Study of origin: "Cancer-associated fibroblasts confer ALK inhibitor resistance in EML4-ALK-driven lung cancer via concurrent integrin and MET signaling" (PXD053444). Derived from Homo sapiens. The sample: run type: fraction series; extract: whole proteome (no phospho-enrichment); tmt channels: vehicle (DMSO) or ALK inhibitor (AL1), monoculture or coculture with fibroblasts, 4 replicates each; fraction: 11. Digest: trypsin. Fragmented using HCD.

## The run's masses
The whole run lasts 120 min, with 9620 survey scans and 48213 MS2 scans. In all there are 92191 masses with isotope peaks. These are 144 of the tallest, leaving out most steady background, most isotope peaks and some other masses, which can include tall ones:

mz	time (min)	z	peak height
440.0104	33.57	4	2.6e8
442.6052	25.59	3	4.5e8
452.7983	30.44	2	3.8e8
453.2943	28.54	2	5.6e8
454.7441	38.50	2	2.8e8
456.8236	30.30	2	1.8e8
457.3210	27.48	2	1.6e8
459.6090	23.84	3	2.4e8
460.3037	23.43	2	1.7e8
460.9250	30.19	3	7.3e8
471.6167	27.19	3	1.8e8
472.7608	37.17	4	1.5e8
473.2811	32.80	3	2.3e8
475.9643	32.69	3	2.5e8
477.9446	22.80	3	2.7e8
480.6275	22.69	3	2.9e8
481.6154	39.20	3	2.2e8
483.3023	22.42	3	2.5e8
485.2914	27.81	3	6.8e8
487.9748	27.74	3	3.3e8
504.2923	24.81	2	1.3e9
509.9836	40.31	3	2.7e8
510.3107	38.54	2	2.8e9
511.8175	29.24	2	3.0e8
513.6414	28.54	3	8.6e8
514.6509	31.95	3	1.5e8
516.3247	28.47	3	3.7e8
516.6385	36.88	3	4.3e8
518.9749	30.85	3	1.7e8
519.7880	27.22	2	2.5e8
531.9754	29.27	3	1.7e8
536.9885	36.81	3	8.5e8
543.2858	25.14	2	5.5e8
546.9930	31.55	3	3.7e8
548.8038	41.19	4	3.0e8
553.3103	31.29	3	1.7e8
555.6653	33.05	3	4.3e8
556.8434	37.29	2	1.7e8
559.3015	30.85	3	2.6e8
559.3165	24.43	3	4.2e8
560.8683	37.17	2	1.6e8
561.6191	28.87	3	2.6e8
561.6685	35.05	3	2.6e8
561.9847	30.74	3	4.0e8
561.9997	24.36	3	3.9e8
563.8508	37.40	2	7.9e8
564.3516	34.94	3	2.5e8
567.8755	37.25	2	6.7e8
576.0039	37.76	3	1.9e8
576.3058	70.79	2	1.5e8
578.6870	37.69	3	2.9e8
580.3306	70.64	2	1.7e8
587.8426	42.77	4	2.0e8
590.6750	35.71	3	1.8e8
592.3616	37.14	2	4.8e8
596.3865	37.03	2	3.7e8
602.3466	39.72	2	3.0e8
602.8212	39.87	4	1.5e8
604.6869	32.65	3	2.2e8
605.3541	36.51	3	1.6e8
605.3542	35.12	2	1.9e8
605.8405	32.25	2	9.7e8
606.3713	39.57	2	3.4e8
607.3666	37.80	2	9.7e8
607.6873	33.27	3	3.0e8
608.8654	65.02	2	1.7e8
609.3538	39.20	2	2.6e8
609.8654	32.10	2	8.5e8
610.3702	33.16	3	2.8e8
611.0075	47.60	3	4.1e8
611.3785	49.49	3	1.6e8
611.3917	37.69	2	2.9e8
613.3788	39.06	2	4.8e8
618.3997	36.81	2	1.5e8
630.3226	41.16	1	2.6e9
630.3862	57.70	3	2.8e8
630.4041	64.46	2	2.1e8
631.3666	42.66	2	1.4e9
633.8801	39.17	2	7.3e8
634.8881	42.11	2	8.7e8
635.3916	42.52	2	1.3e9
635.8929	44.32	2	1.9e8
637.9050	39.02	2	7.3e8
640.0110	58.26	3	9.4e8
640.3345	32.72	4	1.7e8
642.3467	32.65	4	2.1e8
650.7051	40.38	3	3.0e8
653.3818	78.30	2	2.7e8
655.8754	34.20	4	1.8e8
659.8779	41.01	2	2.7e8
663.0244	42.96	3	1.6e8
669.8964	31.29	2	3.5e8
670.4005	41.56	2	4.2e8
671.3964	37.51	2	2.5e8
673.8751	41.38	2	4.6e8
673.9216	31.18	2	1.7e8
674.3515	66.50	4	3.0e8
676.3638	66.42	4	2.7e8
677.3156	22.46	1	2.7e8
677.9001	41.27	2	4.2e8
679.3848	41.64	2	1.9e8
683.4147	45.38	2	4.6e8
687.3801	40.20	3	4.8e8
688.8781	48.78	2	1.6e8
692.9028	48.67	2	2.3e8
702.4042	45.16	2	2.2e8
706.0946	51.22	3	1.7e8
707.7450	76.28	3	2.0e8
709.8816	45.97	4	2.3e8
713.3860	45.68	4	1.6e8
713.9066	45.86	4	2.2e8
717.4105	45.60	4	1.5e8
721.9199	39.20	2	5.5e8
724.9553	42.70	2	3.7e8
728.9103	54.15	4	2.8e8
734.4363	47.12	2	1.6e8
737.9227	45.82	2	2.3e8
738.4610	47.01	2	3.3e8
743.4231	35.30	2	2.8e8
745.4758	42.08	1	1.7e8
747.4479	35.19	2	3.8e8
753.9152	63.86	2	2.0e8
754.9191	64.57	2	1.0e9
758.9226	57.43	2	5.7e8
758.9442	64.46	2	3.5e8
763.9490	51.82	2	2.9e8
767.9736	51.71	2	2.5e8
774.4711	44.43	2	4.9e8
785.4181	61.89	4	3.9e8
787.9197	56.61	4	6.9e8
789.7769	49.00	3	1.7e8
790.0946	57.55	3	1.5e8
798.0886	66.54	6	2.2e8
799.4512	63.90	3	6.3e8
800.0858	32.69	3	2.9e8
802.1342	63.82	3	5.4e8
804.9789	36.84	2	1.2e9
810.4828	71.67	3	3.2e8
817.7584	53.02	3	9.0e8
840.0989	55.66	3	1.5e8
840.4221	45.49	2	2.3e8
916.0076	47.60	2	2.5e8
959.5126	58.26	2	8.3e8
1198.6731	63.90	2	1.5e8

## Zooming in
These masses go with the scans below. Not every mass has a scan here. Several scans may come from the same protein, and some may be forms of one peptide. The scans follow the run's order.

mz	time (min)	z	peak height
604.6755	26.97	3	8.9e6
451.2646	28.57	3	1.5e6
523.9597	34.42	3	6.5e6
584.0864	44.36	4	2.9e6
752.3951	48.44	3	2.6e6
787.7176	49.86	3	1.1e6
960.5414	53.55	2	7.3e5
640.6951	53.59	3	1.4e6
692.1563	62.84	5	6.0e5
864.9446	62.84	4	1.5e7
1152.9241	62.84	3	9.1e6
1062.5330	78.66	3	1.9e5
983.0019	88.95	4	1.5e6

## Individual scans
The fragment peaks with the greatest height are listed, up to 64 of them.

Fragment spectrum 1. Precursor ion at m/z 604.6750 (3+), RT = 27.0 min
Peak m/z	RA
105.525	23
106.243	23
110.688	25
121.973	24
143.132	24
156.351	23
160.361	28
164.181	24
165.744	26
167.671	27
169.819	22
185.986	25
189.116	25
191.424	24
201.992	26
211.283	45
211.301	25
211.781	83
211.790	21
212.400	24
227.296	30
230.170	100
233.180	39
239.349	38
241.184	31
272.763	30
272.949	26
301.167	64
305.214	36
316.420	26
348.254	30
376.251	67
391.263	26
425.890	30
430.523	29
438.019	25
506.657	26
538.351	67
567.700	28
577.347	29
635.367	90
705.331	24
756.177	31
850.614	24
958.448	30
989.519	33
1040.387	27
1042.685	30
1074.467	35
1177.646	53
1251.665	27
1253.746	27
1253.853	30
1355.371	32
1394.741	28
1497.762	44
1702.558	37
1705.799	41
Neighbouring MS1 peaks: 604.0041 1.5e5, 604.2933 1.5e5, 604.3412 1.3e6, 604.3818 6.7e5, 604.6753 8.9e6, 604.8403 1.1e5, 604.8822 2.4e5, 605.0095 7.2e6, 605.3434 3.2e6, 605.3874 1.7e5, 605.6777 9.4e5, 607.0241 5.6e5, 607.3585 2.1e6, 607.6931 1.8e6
Possible sequences:
- [+304.2071]-ASTAPGAEERSK[+304.2071]: 50%
- something unlisted: 50%
Peaks accounted for: cleaved tag at 305.214 | a1 at 348.254 | b1 at 376.251 | y2 at 538.351 | b4 at 635.367 | b8 at 989.519 | y8 at 1177.646

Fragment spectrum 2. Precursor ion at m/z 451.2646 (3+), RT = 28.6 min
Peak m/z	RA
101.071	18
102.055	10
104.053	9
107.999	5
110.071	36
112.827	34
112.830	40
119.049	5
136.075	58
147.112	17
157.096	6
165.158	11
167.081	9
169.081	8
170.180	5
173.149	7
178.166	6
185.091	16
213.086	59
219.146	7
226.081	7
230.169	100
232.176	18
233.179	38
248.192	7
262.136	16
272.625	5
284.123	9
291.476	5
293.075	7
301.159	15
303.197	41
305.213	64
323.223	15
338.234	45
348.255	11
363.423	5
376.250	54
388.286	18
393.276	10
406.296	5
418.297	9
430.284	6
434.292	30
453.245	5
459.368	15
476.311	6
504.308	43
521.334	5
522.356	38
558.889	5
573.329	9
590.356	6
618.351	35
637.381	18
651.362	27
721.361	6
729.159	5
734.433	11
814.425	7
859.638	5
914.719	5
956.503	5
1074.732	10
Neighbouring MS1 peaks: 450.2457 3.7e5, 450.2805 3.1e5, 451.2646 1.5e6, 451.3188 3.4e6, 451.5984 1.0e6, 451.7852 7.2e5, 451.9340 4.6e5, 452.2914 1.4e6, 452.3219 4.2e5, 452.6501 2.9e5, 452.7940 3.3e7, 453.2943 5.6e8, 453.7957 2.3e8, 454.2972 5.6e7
Possible sequences:
- [+304.2071]-AQNPDAK[+304.2071]: 95%
Peaks accounted for: immonium Q at 101.071 | int(PDA) at 284.123 | cleaved tag at 305.213 | a1 at 348.255 | b1 at 376.250 | y1-NH3 at 434.292 | a2 at 476.311 | b2 at 504.308 | y2 at 522.356 | a3 at 590.356 | b3 at 618.351 | y3 at 637.381 | y4 at 734.433

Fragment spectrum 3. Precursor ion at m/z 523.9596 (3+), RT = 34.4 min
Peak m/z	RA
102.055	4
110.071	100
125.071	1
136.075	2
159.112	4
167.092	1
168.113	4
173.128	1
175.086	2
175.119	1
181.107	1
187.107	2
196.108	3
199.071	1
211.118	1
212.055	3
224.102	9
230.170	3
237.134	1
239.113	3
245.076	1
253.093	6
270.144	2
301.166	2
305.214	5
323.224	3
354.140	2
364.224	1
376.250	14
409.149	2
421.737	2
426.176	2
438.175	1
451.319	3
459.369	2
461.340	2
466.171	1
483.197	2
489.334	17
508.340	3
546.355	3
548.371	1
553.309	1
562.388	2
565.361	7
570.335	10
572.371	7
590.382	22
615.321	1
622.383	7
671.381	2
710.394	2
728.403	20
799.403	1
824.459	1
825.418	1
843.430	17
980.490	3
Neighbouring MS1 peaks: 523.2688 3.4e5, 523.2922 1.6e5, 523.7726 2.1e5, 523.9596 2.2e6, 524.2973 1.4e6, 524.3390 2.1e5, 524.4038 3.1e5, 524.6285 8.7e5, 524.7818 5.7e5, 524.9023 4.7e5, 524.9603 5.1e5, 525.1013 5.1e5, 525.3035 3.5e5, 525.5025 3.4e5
Possible sequences:
- [+304.2071]-ALTHN[+0.9840]GTPRNAI: 99%
Peaks accounted for: immonium H at 110.071 | int(TH-CO) at 211.118 | int(TH) at 239.113 | int(HN[+0.9840]) at 253.093 | cleaved tag at 305.214 | int(THN[+0.9840]) at 354.140 | b4++ at 364.224 | b1 at 376.250 | b5++ at 421.737 | a2 at 461.340 | b2 at 489.334 | y5-NH3 at 553.309 | a3 at 562.388 | y5 at 570.335 | b3-H2O at 572.371 | b3 at 590.382 | y6 at 671.381 | y7-H2O at 710.394 | y7 at 728.403 | b5-H2O at 824.459 | y8-H2O at 825.418 | y8 at 843.430 | y9 at 980.490

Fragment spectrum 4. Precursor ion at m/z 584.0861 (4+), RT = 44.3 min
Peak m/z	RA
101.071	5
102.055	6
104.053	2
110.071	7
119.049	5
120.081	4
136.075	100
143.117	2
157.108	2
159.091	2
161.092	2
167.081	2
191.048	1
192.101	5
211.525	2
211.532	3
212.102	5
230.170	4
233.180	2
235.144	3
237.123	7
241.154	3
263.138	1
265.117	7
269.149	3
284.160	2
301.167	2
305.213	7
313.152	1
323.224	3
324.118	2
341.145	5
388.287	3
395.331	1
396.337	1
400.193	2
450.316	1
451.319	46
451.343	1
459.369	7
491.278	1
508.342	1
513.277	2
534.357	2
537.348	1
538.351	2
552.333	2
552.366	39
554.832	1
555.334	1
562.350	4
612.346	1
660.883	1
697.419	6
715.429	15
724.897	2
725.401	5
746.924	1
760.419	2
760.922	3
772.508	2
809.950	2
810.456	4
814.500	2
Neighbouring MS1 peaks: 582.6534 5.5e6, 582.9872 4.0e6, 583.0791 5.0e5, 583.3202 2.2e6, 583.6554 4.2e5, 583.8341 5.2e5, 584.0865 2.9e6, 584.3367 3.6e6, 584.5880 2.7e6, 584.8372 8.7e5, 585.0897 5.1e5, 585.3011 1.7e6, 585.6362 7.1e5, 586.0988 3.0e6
Possible sequences:
- RNELVIRVQPNEAVYTK[+304.2071]: 99%
Peaks accounted for: immonium Q at 101.071 | immonium E at 102.055 | immonium Y at 136.075 | int(PN) at 212.102 | int(VY-CO) at 235.144 | int(YT-CO) at 237.123 | int(VY) at 263.138 | int(YT) at 265.117 | cleaved tag at 305.213 | int(PNE) at 341.145 | b3 at 400.193 | y1 at 451.319 | b4 at 513.277 | y2-H2O at 534.357 | y2 at 552.366 | b9++ at 554.832 | b9++ isotope at 555.334 | b5 at 612.346 | y3-H2O at 697.419 | y3 at 715.429 | b12++ at 724.897 | b13++ at 760.419 | b13++ isotope at 760.922 | b14++ at 809.950 | y4 at 814.500

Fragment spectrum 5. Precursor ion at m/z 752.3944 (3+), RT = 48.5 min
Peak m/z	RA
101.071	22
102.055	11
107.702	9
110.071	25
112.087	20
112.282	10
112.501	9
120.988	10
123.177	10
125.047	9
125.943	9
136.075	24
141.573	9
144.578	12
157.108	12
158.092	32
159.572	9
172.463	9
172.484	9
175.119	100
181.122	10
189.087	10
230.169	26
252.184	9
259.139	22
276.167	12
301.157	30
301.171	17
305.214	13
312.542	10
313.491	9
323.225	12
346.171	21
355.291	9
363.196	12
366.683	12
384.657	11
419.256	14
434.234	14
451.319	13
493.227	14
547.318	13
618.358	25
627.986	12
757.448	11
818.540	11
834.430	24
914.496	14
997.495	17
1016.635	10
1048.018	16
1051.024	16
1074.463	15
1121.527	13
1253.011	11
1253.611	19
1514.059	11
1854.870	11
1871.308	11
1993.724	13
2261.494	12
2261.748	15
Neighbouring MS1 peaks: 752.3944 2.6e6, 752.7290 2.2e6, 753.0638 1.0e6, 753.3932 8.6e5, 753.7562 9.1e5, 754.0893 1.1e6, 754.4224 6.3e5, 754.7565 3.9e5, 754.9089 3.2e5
Possible sequences:
- [+304.2071]-NLNREAQQYSEALASTR: 99%
Peaks accounted for: immonium Q at 101.071 | immonium E at 102.055 | immonium R-NH3 at 112.087 | immonium Y at 136.075 | y1-H2O at 157.108 | y1-NH3 at 158.092 | y1 at 175.119 | y2-NH3 at 259.139 | y2 at 276.167 | y6-NH3++ at 301.171 | cleaved tag at 305.214 | y3-NH3 at 346.171 | y3 at 363.196 | b1 at 419.256 | y4 at 434.234 | y5 at 547.318 | y6 at 618.358 | y8 at 834.430 | b5-NH3 at 914.496 | y9 at 997.495 | y11 at 1253.611

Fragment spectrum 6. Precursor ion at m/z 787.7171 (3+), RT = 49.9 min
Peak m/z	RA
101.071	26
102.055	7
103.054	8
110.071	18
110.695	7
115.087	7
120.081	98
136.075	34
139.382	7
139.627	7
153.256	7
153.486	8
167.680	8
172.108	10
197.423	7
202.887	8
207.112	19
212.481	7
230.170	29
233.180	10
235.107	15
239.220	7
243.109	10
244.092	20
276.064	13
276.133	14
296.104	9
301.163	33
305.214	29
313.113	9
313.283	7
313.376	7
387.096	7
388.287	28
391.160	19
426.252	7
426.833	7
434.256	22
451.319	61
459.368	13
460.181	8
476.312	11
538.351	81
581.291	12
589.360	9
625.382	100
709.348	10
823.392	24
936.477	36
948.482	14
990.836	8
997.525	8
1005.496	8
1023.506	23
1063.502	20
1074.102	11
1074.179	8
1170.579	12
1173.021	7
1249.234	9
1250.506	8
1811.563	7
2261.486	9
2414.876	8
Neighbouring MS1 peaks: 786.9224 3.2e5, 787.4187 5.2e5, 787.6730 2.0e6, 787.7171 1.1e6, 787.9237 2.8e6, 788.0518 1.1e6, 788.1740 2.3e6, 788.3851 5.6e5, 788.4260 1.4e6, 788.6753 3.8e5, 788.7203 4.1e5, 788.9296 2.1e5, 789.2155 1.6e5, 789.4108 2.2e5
Possible sequences:
- [+304.2071]-EM[+15.9949]QNLSFQDC[+57.0215]YSSK[+304.2071]: 99%
Peaks accounted for: immonium Q at 101.071 | immonium E at 102.055 | immonium F at 120.081 | immonium Y at 136.075 | int(SF-CO) at 207.112 | int(SF) at 235.107 | int(QN) at 243.109 | int(QD) at 244.092 | int(DC[+57.0215]) at 276.064 | int(FQ) at 276.133 | cleaved tag at 305.214 | int(FQD) at 391.160 | b1 at 434.256 | y1 at 451.319 | y2 at 538.351 | b2 at 581.291 | y3 at 625.382 | b3 at 709.348 | b4 at 823.392 | b5 at 936.477 | y5 at 948.482 | b6-H2O at 1005.496 | b6 at 1023.506 | y6 at 1063.502 | b7 at 1170.579

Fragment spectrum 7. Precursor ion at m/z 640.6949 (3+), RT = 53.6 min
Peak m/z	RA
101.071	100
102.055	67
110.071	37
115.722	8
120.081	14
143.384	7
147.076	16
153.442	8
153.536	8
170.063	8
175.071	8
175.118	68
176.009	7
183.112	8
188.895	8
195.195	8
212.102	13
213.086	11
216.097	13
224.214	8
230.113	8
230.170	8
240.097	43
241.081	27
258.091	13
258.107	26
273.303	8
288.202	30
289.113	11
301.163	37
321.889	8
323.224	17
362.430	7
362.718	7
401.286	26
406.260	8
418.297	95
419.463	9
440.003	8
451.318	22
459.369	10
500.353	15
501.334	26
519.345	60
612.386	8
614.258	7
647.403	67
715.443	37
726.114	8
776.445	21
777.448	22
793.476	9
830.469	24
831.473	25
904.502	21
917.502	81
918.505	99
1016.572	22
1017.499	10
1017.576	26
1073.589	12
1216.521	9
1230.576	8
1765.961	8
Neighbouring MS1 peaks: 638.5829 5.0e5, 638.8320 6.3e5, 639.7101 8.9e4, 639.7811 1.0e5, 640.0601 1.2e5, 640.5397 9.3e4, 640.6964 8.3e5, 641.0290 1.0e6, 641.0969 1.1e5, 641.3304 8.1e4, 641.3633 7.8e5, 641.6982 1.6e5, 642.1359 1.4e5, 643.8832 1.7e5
Possible sequences:
- [+304.2071]-LTQEQVSDSQVLIR: 99%
Peaks accounted for: immonium Q at 101.071 | immonium E at 102.055 | y1 at 175.118 | int(TQ-H2O) at 212.102 | int(SQ) at 216.097 | int(TQ) at 230.113 | int(QE-H2O) at 240.097 | int(QE) at 258.107 | y2 at 288.202 | y3 at 401.286 | b1 at 418.297 | y4 at 500.353 | b2-H2O at 501.334 | b2 at 519.345 | b3 at 647.403 | y6 at 715.443 | b4 at 776.445 | b4 isotope at 777.448 | y7 at 830.469 | y7 isotope at 831.473 | b5 at 904.502 | y8 at 917.502 | y9 at 1016.572 | y9 isotope at 1017.576

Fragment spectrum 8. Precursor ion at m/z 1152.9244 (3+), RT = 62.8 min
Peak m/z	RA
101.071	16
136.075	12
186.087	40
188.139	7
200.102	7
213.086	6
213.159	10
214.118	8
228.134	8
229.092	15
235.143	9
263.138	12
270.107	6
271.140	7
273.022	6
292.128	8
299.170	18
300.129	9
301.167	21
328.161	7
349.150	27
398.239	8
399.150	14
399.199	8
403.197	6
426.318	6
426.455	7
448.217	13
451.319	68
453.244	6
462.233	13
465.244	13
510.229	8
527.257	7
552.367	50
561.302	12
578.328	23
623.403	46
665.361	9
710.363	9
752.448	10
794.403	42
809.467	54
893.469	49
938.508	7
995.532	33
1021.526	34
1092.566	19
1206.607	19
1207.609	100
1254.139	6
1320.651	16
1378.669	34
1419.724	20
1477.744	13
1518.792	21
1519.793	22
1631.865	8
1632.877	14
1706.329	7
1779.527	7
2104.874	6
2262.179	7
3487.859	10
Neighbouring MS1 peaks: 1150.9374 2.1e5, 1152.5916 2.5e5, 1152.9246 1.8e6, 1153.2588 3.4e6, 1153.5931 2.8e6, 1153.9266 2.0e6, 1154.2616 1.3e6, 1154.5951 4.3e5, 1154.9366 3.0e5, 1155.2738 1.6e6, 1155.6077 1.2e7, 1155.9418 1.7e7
Possible sequences:
- [+304.2071]-C[+57.0215]ISEVQANNVVLGQYVGNPDGEGEATK[+304.2071]: 99%
Peaks accounted for: immonium Q at 101.071 | immonium Y at 136.075 | int(AN) at 186.087 | int(QA) at 200.102 | int(PD) at 213.086 | int(VL) at 213.159 | int(NV) at 214.118 | int(VQ) at 228.134 | int(NN) at 229.092 | int(YV-CO) at 235.143 | int(YV) at 263.138 | int(PDG) at 270.107 | int(VGN) at 271.140 | int(QY) at 292.128 | int(VQA) at 299.170 | int(ANN) at 300.129 | int(NNV) at 328.161 | int(GQY) at 349.150 | int(VLGQ) at 398.239 | int(PDGE) at 399.150 | int(ANNV) at 399.199 | int(GQYV) at 448.217 | y1 at 451.319 | int(LGQY) at 462.233 | b1 at 465.244 | y2 at 552.367 | b2 at 578.328 | y3 at 623.403 | b3 at 665.361 | y4 at 752.448 | b4 at 794.403 | y5 at 809.467 | b5 at 893.469 | y6 at 938.508 | y7 at 995.532 | b6 at 1021.526 | b7 at 1092.566 | b8 at 1206.607 | y9 at 1207.609 | b9 at 1320.651 | y11 at 1378.669 | b10 at 1419.724 | y12 at 1477.744 | b11 at 1518.792 | b11 isotope at 1519.793 | b12 at 1631.865 | b12 isotope at 1632.877

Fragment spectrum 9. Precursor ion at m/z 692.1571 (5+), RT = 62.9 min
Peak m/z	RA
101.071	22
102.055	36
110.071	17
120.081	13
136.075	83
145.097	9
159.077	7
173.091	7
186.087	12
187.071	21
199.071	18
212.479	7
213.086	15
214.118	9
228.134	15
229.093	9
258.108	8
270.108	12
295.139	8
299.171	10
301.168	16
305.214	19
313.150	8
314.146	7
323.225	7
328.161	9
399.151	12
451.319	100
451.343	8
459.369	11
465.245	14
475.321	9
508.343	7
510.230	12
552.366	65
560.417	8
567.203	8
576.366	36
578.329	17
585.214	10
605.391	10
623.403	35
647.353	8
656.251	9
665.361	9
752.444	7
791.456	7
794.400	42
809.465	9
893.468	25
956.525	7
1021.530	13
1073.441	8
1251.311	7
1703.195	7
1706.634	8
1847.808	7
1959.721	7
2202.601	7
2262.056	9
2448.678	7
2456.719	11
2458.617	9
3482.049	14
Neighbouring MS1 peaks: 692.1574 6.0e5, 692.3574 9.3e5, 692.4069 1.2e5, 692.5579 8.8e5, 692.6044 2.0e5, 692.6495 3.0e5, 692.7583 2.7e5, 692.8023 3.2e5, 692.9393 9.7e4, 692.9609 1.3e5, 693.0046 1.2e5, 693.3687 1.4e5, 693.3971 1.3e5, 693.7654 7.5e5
The same neutral mass as scan 8, in a different charge state and at about the same time. The peaks in common include that scan's b4, b5, b6, y1, y2, y3, y4 and y5.
Possible sequences:
- [+304.2071]-C[+57.0215]ISEVQANNVVLGQYVGNPDGEGEATK[+304.2071]: 90%
Peaks accounted for: immonium Q at 101.071 | immonium E at 102.055 | immonium Y at 136.075 | int(AT-CO) at 145.097 | int(GE-CO) at 159.077 | int(AT) at 173.091 | int(AN) at 186.087 | int(GE) at 187.071 | int(PD) at 213.086 | int(NV) at 214.118 | int(VQ) at 228.134 | int(NN) at 229.093 | int(GEA) at 258.108 | int(PDG) at 270.108 | int(VQA) at 299.171 | cleaved tag at 305.214 | int(QAN) at 314.146 | int(NNV) at 328.161 | int(PDGE) at 399.151 | y1 at 451.319 | b1 at 465.245 | y2 at 552.366 | b2 at 578.329 | int(PDGEGE) at 585.214 | y3-H2O at 605.391 | y3 at 623.403 | b3-H2O at 647.353 | b3 at 665.361 | y4 at 752.444 | y5-H2O at 791.456 | b4 at 794.400 | y5 at 809.465 | b5 at 893.468 | b6 at 1021.530

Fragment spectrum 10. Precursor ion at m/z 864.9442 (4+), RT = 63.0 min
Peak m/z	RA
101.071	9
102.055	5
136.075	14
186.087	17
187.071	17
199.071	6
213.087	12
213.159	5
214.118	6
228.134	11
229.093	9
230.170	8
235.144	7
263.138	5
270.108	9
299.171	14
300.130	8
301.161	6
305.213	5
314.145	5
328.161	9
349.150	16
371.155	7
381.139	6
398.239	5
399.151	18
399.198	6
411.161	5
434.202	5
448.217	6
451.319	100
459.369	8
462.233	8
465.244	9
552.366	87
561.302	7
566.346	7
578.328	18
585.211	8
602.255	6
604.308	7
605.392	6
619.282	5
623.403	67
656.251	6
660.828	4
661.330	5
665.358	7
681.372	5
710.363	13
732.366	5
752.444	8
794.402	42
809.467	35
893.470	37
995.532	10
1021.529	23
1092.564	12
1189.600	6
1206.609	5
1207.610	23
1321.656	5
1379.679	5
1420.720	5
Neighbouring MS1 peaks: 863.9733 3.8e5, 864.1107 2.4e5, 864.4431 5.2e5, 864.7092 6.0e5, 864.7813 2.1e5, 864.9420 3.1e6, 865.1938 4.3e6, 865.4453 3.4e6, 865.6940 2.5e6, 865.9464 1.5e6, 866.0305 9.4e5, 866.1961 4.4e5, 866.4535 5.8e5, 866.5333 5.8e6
The same neutral mass as scan 9, at another charge and at about the same time. The peaks in common include scan 9's b4, b5, b6, y1, y2, y3, y4 and y5.
Possible sequences:
- [+304.2071]-C[+57.0215]ISEVQANNVVLGQYVGNPDGEGEATK[+304.2071]: 99%
Peaks accounted for: immonium Q at 101.071 | immonium E at 102.055 | immonium Y at 136.075 | int(AN) at 186.087 | int(GE) at 187.071 | int(PD) at 213.087 | int(VL) at 213.159 | int(NV) at 214.118 | int(VQ) at 228.134 | int(NN) at 229.093 | int(YV-CO) at 235.144 | int(YV) at 263.138 | int(PDG) at 270.108 | int(VQA) at 299.171 | int(ANN) at 300.130 | cleaved tag at 305.213 | int(QAN) at 314.145 | int(NNV) at 328.161 | int(GQY) at 349.150 | int(VLGQ) at 398.239 | int(PDGE) at 399.151 | int(ANNV) at 399.198 | int(YVGN) at 434.202 | int(GQYV) at 448.217 | y1 at 451.319 | int(LGQY) at 462.233 | b1 at 465.244 | y2 at 552.366 | b2 at 578.328 | int(PDGEGE) at 585.211 | y9++ at 604.308 | y3-H2O at 605.392 | y3 at 623.403 | y10++ at 661.330 | b3 at 665.358 | y4 at 752.444 | b4 at 794.402 | y5 at 809.467 | b5 at 893.470 | y7 at 995.532 | b6 at 1021.529 | b7 at 1092.564 | b8 at 1206.609 | y9 at 1207.610 | y10 at 1321.656

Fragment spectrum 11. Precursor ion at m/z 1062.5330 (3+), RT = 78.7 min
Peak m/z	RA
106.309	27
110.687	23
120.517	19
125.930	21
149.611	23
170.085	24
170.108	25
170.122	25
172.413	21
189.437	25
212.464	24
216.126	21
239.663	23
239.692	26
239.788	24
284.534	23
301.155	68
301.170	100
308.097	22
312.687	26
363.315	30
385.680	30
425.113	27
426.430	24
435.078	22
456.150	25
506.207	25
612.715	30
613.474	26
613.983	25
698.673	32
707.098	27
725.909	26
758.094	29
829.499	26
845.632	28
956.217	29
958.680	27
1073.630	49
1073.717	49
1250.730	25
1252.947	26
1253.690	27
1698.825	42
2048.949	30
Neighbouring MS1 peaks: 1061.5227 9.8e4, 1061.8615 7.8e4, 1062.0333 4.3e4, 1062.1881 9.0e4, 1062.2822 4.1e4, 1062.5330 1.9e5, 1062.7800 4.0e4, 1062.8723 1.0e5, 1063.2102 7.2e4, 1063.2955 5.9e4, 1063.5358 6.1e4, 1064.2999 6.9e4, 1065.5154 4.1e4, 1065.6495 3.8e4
Possible sequences: unassigned

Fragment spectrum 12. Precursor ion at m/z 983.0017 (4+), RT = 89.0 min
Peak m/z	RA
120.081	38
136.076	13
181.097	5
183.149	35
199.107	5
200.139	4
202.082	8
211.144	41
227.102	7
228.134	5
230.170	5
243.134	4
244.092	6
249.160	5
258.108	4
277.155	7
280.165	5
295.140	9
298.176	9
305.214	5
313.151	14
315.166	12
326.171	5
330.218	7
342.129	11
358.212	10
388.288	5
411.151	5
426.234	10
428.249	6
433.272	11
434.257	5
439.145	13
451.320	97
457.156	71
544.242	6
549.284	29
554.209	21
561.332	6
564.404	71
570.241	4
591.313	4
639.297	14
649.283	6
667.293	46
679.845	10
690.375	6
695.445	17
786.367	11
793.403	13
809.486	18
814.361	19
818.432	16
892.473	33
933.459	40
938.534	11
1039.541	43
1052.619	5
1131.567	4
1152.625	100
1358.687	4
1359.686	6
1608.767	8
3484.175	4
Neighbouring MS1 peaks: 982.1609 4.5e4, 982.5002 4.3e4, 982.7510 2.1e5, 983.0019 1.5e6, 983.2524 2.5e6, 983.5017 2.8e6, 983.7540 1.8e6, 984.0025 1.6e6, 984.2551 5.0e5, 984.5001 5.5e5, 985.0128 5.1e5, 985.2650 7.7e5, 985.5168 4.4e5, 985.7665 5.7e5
Possible sequences:
- [+304.2071]-QQEQDPTNLYISNLPLSMDEQELENMLK[+304.2071]: 80%
- [+304.2071]-QQEQDPTNLYISNLPISMDEQELENMLK[+304.2071]: 5%
Mass alone cannot separate the I and L versions.
Peaks accounted for under the best match: immonium Y at 136.076 | int(PLS-H2O) at 280.165 | int(PTN-H2O) at 295.140 | int(PLS) at 298.176 | cleaved tag at 305.214 | int(PTN) at 313.151 | int(ISN) at 315.166 | int(PTNL) at 426.234 | int(ISNL) at 428.249 | b1 at 433.272 | y1 at 451.320 | int(PLSMD) at 544.242 | b2 at 561.332 | y2 at 564.404 | b3 at 690.375 | y3 at 695.445 | y4 at 809.486 | b4 at 818.432 | b5 at 933.459 | y5 at 938.534 | b7 at 1131.567 | b9 at 1358.687 | b9 isotope at 1359.686

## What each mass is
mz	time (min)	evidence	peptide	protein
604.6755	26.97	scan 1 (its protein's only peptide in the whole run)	[+304.2071]-ASTAPGAEERSK[+304.2071] (uncertain)	ARL6IP4 (or a close relative), if the peptide is right (rests on one peptide)
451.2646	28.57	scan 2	[+304.2071]-AQNPDAK[+304.2071]	TFAM
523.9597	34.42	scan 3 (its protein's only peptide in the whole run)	[+304.2071]-ALTHN[+0.9840]GTPRNAI	RRAGC (rests on one peptide)
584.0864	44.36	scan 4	RNELVIRVQPNEAVYTK[+304.2071]	G6PD
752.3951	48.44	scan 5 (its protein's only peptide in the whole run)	[+304.2071]-NLNREAQQYSEALASTR	GLIPR2 (rests on one peptide)
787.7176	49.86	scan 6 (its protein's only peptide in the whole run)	[+304.2071]-EM[+15.9949]QNLSFQDC[+57.0215]YSSK[+304.2071]	ECHS1 (rests on one peptide)
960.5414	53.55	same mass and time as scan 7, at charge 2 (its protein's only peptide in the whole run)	[+304.2071]-LTQEQVSDSQVLIR	EMC3 (rests on one peptide)
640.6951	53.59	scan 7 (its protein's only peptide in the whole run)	[+304.2071]-LTQEQVSDSQVLIR	EMC3 (rests on one peptide)
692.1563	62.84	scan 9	[+304.2071]-C[+57.0215]ISEVQANNVVLGQYVGNPDGEGEATK[+304.2071]	G6PD
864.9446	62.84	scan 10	[+304.2071]-C[+57.0215]ISEVQANNVVLGQYVGNPDGEGEATK[+304.2071]	G6PD
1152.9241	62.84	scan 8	[+304.2071]-C[+57.0215]ISEVQANNVVLGQYVGNPDGEGEATK[+304.2071]	G6PD
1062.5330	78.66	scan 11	unknown	-
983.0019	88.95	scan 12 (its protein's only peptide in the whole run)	[+304.2071]-QQEQDPTNLYISNLPLSMDEQELENMLK[+304.2071] (I or L uncertain)	RBMS1 (or a close relative) (rests on one peptide)

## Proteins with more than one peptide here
- Scans 4, 8, 9 and 10: 2 peptides of Glucose-6-phosphate 1-dehydrogenase (G6PD, P11413). These scans cover residues 294-320 and 387-403 of its 515 residues.